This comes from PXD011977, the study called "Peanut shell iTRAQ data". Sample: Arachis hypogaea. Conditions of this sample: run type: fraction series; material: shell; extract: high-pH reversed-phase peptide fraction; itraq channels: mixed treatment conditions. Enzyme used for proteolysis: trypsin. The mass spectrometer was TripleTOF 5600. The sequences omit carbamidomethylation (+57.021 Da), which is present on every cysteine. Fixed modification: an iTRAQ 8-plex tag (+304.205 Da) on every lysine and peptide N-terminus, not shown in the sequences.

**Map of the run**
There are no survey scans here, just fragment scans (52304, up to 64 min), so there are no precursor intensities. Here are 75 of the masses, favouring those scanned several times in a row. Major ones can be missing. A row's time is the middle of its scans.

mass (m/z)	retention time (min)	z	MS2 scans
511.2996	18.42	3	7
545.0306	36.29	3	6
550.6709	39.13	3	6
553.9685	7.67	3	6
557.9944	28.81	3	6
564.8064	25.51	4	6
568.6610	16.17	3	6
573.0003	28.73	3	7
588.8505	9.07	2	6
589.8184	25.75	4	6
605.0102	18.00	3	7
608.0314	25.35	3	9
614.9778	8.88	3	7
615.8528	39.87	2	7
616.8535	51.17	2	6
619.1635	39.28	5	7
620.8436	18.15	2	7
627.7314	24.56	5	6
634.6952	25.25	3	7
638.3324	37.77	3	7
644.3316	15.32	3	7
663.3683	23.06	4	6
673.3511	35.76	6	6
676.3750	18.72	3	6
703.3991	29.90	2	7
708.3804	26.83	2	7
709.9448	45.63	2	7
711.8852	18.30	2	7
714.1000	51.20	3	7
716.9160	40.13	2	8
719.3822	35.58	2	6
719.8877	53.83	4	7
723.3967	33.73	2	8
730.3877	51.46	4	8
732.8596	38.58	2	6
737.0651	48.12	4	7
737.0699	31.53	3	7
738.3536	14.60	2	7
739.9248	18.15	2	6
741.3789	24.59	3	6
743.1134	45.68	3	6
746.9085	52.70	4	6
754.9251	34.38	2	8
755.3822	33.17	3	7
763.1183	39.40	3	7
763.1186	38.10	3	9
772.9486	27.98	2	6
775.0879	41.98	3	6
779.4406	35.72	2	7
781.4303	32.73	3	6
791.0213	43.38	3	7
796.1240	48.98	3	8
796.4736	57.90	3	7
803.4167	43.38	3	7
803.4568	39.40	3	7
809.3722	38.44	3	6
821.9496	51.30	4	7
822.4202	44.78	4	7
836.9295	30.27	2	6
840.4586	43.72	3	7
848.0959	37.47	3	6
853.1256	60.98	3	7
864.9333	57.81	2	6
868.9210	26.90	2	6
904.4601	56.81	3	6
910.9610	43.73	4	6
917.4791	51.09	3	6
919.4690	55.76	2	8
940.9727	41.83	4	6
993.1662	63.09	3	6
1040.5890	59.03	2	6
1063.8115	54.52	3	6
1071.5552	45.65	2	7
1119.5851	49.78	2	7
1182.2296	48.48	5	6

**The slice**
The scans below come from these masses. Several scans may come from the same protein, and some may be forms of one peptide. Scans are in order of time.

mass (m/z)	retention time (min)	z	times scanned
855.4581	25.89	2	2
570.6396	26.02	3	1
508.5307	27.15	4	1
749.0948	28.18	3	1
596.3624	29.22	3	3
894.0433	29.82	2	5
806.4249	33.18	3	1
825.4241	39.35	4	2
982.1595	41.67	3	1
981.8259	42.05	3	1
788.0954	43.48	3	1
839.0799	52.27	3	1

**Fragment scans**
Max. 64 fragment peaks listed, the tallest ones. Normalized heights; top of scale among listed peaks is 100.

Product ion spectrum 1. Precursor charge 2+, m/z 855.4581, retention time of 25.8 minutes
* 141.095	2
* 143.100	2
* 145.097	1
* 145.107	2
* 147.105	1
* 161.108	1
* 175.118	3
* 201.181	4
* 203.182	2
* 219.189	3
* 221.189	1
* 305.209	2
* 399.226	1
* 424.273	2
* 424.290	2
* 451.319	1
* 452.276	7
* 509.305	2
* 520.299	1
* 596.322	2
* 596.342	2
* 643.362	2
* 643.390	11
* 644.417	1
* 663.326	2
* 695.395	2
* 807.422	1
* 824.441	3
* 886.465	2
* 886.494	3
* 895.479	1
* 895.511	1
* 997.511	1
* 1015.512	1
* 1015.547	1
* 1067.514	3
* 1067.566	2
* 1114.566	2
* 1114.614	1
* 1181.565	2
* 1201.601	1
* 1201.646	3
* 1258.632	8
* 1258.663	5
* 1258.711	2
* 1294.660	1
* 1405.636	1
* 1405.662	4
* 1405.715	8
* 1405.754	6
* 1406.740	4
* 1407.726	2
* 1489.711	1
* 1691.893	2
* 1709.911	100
Ranking:
* FGSVEAGDNLLQR, 99%
Source protein: Nas2 N-terminal domain-containing protein (Ahy_B03g064874, A0A445A0G2)
Marked peaks: 175.12 = y1, 305.21 = whole tag, 399.23 = y3-NH3, 424.29 = a1, 452.28 = b1, 509.31 = b2, 596.34 = b3, 643.39 = y5, 695.40 = b4, 824.44 = b5, 886.47 = y8, 895.48 = b6, 997.51 = y9-H2O, 1015.51 = y9, 1067.51 = b8, 1114.57 = y10, 1181.57 = b9, 1201.60 = y11, 1258.63 = y12, 1294.66 = b10, 1407.73 = b11

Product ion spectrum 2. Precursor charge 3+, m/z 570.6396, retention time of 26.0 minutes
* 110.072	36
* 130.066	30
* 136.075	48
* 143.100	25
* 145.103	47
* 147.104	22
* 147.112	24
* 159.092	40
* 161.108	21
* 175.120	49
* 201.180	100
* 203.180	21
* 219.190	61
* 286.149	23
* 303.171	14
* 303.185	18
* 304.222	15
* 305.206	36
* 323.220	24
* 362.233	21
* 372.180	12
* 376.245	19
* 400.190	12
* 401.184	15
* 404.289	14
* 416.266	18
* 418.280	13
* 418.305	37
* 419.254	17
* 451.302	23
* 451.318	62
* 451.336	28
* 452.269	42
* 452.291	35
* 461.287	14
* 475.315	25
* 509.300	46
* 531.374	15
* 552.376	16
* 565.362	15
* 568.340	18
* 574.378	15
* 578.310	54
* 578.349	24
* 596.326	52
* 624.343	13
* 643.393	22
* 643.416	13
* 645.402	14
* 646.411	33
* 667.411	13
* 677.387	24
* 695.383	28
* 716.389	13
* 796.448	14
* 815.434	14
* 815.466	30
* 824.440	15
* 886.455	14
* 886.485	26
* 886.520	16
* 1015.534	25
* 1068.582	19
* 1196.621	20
The same neutral mass as scan 1, in a different charge state and at about the same time. Shared peaks include scan 1's b2, b5, y1, y5, y8 and y9.
Ranking:
* FGSVEAGDNLLQR, 99%
Source protein: Nas2 N-terminal domain-containing protein (Ahy_B03g064874, A0A445A0G2)
Marked peaks: 175.12 = y1, 286.15 = y2-NH3, 303.19 = y2, 416.27 = y3, 452.29 = b1, 509.30 = b2, 568.34 = a3, 596.33 = b3, 643.39 = y5, 677.39 = b4-H2O, 815.43 = y7, 824.44 = b5, 886.49 = y8, 1015.53 = y9

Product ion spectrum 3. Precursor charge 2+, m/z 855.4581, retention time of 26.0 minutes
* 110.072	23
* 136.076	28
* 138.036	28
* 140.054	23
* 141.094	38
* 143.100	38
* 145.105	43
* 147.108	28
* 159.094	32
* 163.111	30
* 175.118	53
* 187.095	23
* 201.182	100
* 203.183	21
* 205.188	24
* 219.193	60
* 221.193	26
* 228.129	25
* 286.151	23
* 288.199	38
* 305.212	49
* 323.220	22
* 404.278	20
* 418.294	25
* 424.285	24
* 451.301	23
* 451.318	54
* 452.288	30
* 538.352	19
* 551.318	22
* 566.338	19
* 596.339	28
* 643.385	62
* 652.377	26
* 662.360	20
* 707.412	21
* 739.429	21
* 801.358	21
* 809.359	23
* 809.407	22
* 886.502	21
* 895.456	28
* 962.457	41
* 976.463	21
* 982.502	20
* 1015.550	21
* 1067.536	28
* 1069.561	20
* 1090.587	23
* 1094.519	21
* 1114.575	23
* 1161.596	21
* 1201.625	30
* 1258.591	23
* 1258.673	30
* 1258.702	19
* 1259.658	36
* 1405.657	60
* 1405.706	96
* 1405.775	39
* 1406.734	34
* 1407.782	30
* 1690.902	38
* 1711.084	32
The same precursor as scan 1 and at about the same time. The peaks in common include scan 1's b1, b3, b8, y1, y5, y10 and y11.
Ranking:
* FGSVEAGDNLLQR, 70%
Source protein: Nas2 N-terminal domain-containing protein (Ahy_B03g064874, A0A445A0G2), if the peptide is right
Marked peaks: 175.12 = y1, 286.15 = y2-NH3, 305.21 = whole tag, 424.29 = a1, 452.29 = b1, 596.34 = b3, 643.39 = y5, 1067.54 = b8, 1114.58 = y10, 1201.63 = y11

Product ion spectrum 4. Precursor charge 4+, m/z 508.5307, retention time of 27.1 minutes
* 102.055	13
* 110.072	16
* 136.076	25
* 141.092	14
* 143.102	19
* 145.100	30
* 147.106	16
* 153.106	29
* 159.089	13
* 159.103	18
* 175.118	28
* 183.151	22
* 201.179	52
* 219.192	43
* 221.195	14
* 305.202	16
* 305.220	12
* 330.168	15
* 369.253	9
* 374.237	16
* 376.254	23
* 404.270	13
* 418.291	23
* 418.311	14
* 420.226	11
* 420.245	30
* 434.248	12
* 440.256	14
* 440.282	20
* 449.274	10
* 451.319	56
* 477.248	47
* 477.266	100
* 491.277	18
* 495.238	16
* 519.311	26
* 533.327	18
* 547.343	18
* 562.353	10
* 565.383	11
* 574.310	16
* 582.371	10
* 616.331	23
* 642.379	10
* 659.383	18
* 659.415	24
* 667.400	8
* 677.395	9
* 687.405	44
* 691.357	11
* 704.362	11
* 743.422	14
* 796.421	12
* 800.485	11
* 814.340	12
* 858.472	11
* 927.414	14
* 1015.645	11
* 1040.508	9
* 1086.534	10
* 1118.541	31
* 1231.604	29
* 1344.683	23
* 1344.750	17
Ranking: none found

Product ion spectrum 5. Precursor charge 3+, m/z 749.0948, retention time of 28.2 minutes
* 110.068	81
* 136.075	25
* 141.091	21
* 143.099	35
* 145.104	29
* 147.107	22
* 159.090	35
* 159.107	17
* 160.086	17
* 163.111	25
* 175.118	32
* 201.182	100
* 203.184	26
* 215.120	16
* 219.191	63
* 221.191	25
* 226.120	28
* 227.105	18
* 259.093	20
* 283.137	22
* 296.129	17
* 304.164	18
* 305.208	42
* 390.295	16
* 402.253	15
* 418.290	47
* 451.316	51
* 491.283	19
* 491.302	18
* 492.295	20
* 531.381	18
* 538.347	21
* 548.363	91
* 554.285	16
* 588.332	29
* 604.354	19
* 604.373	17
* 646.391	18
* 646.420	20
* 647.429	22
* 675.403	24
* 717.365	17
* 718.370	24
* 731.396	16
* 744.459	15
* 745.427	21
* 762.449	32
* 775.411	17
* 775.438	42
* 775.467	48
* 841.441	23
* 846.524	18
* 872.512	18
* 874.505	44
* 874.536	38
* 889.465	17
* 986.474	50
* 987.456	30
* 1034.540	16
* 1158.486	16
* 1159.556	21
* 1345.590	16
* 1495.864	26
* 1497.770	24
Ranking:
* LIDEVPQGNSLQVPK, 90%
Source protein: SAC domain-containing protein (Ahy_Scaffold1g107201, A0A444WUZ4)
Marked peaks: 305.21 = whole tag, 390.30 = a1, 418.29 = b1, 451.32 = y1, 548.36 = y2, 647.43 = y3, 775.44 = b4, 874.51 = b5

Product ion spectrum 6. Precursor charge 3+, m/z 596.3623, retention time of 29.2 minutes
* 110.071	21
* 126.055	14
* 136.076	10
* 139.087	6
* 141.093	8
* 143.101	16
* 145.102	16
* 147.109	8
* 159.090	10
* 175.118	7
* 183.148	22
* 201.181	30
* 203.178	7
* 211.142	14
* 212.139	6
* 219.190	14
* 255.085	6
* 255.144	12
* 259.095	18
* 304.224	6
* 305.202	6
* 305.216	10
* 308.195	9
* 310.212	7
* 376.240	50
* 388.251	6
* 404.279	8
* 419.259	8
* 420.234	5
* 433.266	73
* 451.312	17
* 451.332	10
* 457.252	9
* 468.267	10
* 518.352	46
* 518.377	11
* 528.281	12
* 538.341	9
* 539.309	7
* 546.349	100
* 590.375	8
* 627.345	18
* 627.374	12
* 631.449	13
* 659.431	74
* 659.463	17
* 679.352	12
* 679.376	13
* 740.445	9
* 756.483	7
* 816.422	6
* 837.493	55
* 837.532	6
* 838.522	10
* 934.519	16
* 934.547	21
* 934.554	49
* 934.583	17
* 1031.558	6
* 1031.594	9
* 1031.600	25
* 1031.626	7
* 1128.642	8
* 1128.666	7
Ranking:
* AGLLPPPPIVAAGGPR, 99%
Source protein: Ribosomal protein S16 (Ahy_A01g001647, A0A445ENY6)
Marked peaks: 175.12 = y1, 183.15 = int LP-CO, 211.14 = int LP, 255.14 = y2-NH3, 308.20 = int LPP, 310.21 = int PIV, 376.24 = b1, 419.26 = y9++, 433.27 = b2, 457.25 = y5, 518.35 = a3, 528.28 = y6, 546.35 = b3, 627.35 = y7, 659.43 = b4, 740.45 = y8, 756.48 = b5, 837.49 = y9, 934.55 = y10, 1031.60 = y11, 1128.64 = y12

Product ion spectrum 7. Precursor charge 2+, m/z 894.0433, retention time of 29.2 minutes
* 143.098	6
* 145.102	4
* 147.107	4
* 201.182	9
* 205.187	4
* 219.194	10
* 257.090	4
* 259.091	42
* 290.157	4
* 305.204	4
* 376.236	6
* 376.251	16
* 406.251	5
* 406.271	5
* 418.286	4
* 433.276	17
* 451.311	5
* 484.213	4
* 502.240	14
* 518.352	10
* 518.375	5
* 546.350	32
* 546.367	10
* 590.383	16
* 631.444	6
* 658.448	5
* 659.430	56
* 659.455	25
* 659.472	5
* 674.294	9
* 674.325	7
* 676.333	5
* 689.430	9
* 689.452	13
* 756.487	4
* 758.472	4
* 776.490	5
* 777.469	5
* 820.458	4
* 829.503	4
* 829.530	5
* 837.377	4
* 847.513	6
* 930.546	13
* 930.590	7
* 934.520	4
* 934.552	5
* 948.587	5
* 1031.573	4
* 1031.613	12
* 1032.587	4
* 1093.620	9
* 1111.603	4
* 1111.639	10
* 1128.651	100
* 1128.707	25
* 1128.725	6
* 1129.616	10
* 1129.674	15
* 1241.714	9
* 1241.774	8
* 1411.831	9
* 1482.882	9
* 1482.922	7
Same neutral mass as scan 6, in a different charge state and at about the same time. Recurring here: that scan's b2, b3, b4, b5, y10, y11 and y12.
Ranking:
* AGLLPPPPIVAAGGPR, 90%
Source protein: Ribosomal protein S16 (Ahy_A01g001647, A0A445ENY6)
Marked peaks: 376.25 = b1, 433.28 = b2, 518.35 = a3, 546.35 = b3, 631.44 = a4, 659.43 = b4, 756.49 = b5, 820.46 = y9-NH3, 934.55 = y10, 1031.61 = y11, 1111.64 = y12-NH3, 1128.65 = y12, 1241.71 = y13, 1241.77 = b10-H2O, 1411.83 = y15

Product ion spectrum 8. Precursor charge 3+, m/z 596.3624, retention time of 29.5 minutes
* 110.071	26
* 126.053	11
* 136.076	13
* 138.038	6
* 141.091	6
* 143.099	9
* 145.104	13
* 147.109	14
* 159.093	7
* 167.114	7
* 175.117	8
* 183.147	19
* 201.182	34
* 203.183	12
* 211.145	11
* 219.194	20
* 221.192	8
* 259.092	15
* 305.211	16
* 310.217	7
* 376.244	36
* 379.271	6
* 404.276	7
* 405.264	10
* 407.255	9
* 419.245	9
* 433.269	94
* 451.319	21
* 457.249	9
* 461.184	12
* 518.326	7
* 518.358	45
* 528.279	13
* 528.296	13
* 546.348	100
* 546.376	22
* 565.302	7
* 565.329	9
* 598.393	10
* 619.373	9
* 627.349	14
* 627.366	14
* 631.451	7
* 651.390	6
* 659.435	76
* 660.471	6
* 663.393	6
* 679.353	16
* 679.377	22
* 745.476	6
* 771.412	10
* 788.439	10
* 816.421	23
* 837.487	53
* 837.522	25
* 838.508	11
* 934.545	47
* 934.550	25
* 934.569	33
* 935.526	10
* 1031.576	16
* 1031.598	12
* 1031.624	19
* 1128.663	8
Same precursor as scan 6 and at about the same time. The peaks in common include scan 6's b4, y1, y5, y7, y9, y10, y11 and y12.
Ranking:
* AGLLPPPPIVAAGGPR, 99%
Source protein: Ribosomal protein S16 (Ahy_A01g001647, A0A445ENY6)
Marked peaks: 175.12 = y1, 183.15 = int LP-CO, 211.15 = int LP, 305.21 = whole tag, 376.24 = b1, 419.25 = y9++, 433.27 = b2, 457.25 = y5, 518.36 = a3, 528.30 = y6, 546.35 = b3, 627.35 = y7, 659.44 = b4, 837.49 = y9, 934.55 = y10, 1031.60 = y11, 1128.66 = y12

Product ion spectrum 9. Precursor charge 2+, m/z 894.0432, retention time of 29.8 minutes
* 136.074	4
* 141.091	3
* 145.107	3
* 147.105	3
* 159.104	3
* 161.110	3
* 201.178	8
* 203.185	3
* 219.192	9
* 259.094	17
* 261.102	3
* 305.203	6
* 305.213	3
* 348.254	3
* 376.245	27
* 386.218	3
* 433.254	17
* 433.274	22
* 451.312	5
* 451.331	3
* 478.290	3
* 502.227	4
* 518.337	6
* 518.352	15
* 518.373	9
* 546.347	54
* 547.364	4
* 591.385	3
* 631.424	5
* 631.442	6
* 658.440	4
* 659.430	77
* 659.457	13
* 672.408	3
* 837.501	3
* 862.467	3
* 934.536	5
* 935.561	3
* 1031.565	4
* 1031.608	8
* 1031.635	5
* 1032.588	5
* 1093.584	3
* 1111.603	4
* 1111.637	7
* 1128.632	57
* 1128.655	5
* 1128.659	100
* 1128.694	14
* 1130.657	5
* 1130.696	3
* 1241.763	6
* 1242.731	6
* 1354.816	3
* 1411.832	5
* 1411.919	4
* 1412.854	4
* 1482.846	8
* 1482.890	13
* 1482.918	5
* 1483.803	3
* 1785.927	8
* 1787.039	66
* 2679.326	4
The same precursor as scan 7. Shared peaks include scan 7's b1, b2, b3, b4, y10, y11, y12 and y15.
Ranking:
* AGLLPPPPIVAAGGPR, 99%
Source protein: Ribosomal protein S16 (Ahy_A01g001647, A0A445ENY6)
Marked peaks: 305.21 = whole tag, 348.25 = a1, 376.25 = b1, 386.22 = y4, 433.27 = b2, 518.35 = a3, 546.35 = b3, 631.44 = a4, 659.43 = b4, 837.50 = y9, 934.54 = y10, 1031.61 = y11, 1111.64 = y12-NH3, 1128.66 = y12, 1354.82 = y14, 1411.83 = y15

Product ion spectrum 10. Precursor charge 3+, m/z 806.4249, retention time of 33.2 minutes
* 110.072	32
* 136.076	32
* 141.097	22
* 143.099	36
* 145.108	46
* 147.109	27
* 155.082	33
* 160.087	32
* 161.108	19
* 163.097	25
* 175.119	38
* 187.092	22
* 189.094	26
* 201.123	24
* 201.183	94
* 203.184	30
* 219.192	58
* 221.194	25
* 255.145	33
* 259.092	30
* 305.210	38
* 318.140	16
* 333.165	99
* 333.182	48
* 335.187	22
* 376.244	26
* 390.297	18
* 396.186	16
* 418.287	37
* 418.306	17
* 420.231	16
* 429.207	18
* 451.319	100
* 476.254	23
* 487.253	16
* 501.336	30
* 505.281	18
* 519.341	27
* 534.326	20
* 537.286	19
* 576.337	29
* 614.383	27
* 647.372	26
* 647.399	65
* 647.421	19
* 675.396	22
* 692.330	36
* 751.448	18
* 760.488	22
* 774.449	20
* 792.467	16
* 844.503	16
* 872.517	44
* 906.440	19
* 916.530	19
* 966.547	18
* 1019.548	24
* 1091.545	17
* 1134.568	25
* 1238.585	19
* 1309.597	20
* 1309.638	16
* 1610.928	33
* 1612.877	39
Ranking:
* LTQPGAPGLSGNLVDSEGFPR picked at isotope +1, 45%
* LTQPGAPGLSGN[+0.9840]LVDSEGFPR, 30%
Either deamidation, or the instrument picked a heavier isotope.
Source protein: Nas2 N-terminal domain-containing protein (Ahy_B03g064874, A0A445A0G2), if the peptide is right
Marked peaks, assuming the first: 175.12 = y1, 255.15 = y2-NH3, 305.21 = whole tag, 390.30 = a1, 418.29 = b1, 476.25 = y4, 501.34 = b2-H2O, 519.34 = b2, 647.40 = b3, 692.33 = y6, 872.52 = b6, 906.44 = y8

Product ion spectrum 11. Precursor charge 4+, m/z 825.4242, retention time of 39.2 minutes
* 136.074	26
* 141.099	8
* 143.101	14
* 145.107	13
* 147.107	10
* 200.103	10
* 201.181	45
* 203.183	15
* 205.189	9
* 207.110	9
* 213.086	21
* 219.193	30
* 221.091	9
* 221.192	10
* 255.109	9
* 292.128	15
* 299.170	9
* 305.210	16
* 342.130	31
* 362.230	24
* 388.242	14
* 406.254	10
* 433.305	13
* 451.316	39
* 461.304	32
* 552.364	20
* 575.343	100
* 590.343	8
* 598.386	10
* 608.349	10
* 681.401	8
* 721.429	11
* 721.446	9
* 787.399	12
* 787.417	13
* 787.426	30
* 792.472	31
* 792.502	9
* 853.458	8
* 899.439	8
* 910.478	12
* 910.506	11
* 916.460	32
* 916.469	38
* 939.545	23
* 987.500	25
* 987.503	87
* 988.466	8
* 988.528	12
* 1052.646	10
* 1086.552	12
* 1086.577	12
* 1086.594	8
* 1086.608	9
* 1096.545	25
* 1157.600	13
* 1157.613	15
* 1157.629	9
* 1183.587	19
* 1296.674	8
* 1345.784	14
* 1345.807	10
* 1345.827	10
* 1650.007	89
Ranking: not identified
A peptide near this m/z would explain some peaks: GVNPDEAVAYGAAVQGSILSGEGGDETK, charge 4, m/z 825.67; its peaks: 451.32 = y1, 461.30 = b2, 552.36 = y2, 575.34 = b3, 787.43 = b5, 853.46 = y5, 910.48 = y6, 916.47 = b6, 987.50 = b7, 1086.58 = b8, 1096.55 = y8, 1157.61 = b9

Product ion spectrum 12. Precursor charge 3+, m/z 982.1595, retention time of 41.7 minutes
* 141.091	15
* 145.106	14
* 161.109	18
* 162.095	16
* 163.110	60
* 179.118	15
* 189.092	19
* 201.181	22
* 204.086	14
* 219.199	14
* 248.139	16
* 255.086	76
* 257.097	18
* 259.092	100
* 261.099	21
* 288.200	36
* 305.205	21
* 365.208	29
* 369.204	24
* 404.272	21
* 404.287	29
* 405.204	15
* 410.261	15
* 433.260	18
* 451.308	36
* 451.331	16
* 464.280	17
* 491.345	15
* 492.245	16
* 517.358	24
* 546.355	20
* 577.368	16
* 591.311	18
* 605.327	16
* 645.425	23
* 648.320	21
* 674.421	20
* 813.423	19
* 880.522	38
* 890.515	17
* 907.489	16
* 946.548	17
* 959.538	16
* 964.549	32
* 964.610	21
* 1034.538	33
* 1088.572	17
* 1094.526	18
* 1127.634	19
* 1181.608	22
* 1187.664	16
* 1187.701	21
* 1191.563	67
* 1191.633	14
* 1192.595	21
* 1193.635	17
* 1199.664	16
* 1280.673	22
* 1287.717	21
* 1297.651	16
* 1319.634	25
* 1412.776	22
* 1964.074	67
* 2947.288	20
Ranking:
* AGLQSESGFVMNVQPSEAEAGFDLR picked at isotope +1, 85%
Source protein: N-acyl-aliphatic-L-amino acid amidohydrolase (Ahy_A10g049332, A0A445B6X6)
Marked peaks: 288.20 = y2, 546.36 = b3, 674.42 = b4, 1034.54 = b8, 1094.53 = y10, 1181.61 = b9, 1191.56 = y11, 1280.67 = b10, 1319.63 = y12

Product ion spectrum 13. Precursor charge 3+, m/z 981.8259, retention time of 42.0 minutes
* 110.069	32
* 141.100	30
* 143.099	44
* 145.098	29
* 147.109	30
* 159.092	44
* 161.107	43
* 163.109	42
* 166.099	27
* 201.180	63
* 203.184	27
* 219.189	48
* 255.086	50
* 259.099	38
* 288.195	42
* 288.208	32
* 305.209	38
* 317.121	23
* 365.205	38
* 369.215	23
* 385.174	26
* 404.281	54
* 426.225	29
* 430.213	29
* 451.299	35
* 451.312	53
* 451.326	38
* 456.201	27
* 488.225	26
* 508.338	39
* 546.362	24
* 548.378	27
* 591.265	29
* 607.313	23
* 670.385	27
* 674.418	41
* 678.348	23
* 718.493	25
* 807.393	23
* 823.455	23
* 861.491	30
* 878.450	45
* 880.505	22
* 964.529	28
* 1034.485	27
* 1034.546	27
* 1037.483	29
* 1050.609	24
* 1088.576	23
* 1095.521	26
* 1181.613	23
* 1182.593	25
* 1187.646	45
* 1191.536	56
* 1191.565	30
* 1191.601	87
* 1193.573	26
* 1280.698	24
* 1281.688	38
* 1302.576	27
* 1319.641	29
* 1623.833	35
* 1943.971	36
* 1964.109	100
Ranking:
* AGLQSESGFVMNVQPSEAEAGFDLR, 90%
Source protein: N-acyl-aliphatic-L-amino acid amidohydrolase (Ahy_A10g049332, A0A445B6X6)
Marked peaks: 288.21 = y2, 546.36 = b3, 607.31 = y5, 674.42 = b4, 678.35 = y6, 807.39 = y7, 878.45 = y8, 1034.55 = b8, 1181.61 = b9, 1191.57 = y11, 1280.70 = b10, 1302.58 = y12-NH3, 1319.64 = y12

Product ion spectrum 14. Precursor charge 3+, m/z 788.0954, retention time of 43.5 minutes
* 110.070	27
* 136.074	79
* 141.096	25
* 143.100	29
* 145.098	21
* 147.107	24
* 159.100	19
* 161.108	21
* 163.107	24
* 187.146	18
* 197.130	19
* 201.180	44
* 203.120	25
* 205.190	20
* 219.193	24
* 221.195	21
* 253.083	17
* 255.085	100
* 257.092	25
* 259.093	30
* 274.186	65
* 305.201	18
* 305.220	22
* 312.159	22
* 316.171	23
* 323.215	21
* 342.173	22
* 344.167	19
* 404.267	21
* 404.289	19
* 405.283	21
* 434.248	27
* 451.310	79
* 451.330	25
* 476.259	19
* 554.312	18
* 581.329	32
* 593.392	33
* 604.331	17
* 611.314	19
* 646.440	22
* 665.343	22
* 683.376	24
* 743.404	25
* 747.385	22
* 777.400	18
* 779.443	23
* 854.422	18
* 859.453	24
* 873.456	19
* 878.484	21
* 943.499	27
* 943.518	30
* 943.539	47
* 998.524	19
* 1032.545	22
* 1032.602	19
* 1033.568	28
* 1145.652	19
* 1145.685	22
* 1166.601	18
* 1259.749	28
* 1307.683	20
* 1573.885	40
Ranking:
* EFPVTEDALLPVGTSLN[+0.9840]VR, 40%
Source protein: Large ribosomal subunit protein uL3m (Ahy_A07g031051, A0A445C2R6), if the peptide is right
Marked peaks: 274.19 = y2, 434.25 = b1, 581.33 = b2, 747.39 = y7, 878.48 = b5, 943.52 = y9

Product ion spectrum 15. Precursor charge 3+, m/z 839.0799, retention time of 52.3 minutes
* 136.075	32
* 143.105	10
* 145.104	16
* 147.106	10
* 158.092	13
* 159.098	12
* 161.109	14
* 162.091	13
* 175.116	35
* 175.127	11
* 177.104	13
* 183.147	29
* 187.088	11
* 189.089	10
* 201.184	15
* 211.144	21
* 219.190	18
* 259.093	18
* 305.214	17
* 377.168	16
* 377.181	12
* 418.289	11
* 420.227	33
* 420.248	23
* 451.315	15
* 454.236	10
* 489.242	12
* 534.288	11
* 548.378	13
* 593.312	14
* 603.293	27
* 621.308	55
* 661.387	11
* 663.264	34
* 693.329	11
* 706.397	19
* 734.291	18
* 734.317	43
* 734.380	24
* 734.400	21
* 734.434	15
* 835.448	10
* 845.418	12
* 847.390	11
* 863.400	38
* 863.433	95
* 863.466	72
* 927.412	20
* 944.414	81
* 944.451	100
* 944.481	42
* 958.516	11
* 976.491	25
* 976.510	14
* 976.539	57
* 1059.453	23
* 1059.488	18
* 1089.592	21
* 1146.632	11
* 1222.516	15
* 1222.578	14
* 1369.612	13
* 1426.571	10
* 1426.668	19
Ranking:
* DGGSLEILGFYDPLAGNDSDR, 99%
Source protein: Ribosomal protein S16 (Ahy_A01g001647, A0A445ENY6)
Marked peaks: 136.08 = imm(Y), 158.09 = y1-NH3, 175.12 = y1, 189.09 = y3++, 211.14 = int PL, 305.21 = whole tag, 377.18 = y3, 534.29 = b3, 603.29 = b4-H2O, 621.31 = b4, 663.26 = y6, 734.32 = y7, 734.40 = b5, 835.45 = a6, 845.42 = b6-H2O, 847.39 = y8, 863.43 = b6, 927.41 = y9-NH3, 944.45 = y9, 958.52 = b7-H2O, 976.54 = b7, 1059.45 = y10, 1089.59 = b8, 1146.63 = b9, 1222.52 = y11, 1369.61 = y12

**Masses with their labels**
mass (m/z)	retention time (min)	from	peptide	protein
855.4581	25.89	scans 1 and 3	FGSVEAGDNLLQR	Nas2 N-terminal domain-containing protein (A0A445A0G2)
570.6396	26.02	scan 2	FGSVEAGDNLLQR	Nas2 N-terminal domain-containing protein (A0A445A0G2)
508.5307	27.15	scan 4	unassigned	-
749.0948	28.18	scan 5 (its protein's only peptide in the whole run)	LIDEVPQGNSLQVPK	SAC domain-containing protein (A0A444WUZ4) (rests on one peptide)
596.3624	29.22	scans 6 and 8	AGLLPPPPIVAAGGPR	Ribosomal protein S16 (A0A445ENY6)
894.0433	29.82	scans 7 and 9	AGLLPPPPIVAAGGPR	Ribosomal protein S16 (A0A445ENY6)
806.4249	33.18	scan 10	LTQPGAPGLSGNLVDSEGFPR picked at isotope +1 (only a guess)	Nas2 N-terminal domain-containing protein (A0A445A0G2), if the peptide is right
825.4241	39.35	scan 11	unassigned	-
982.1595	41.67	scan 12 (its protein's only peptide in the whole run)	AGLQSESGFVMNVQPSEAEAGFDLR picked at isotope +1	N-acyl-aliphatic-L-amino acid amidohydrolase (A0A445B6X6) (rests on one peptide)
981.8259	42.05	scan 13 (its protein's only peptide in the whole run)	AGLQSESGFVMNVQPSEAEAGFDLR	N-acyl-aliphatic-L-amino acid amidohydrolase (A0A445B6X6) (rests on one peptide)
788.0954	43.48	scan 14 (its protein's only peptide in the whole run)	EFPVTEDALLPVGTSLN[+0.9840]VR (only a guess)	Large ribosomal subunit protein uL3m (A0A445C2R6), if the peptide is right (rests on one peptide)
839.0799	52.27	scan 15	DGGSLEILGFYDPLAGNDSDR	Ribosomal protein S16 (A0A445ENY6)

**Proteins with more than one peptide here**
- Scans 6, 7, 8, 9 and 15: 2 peptides of Ribosomal protein S16 (Ahy_A01g001647, A0A445ENY6). These scans cover residues 30-50 and 80-95 of its 130 residues.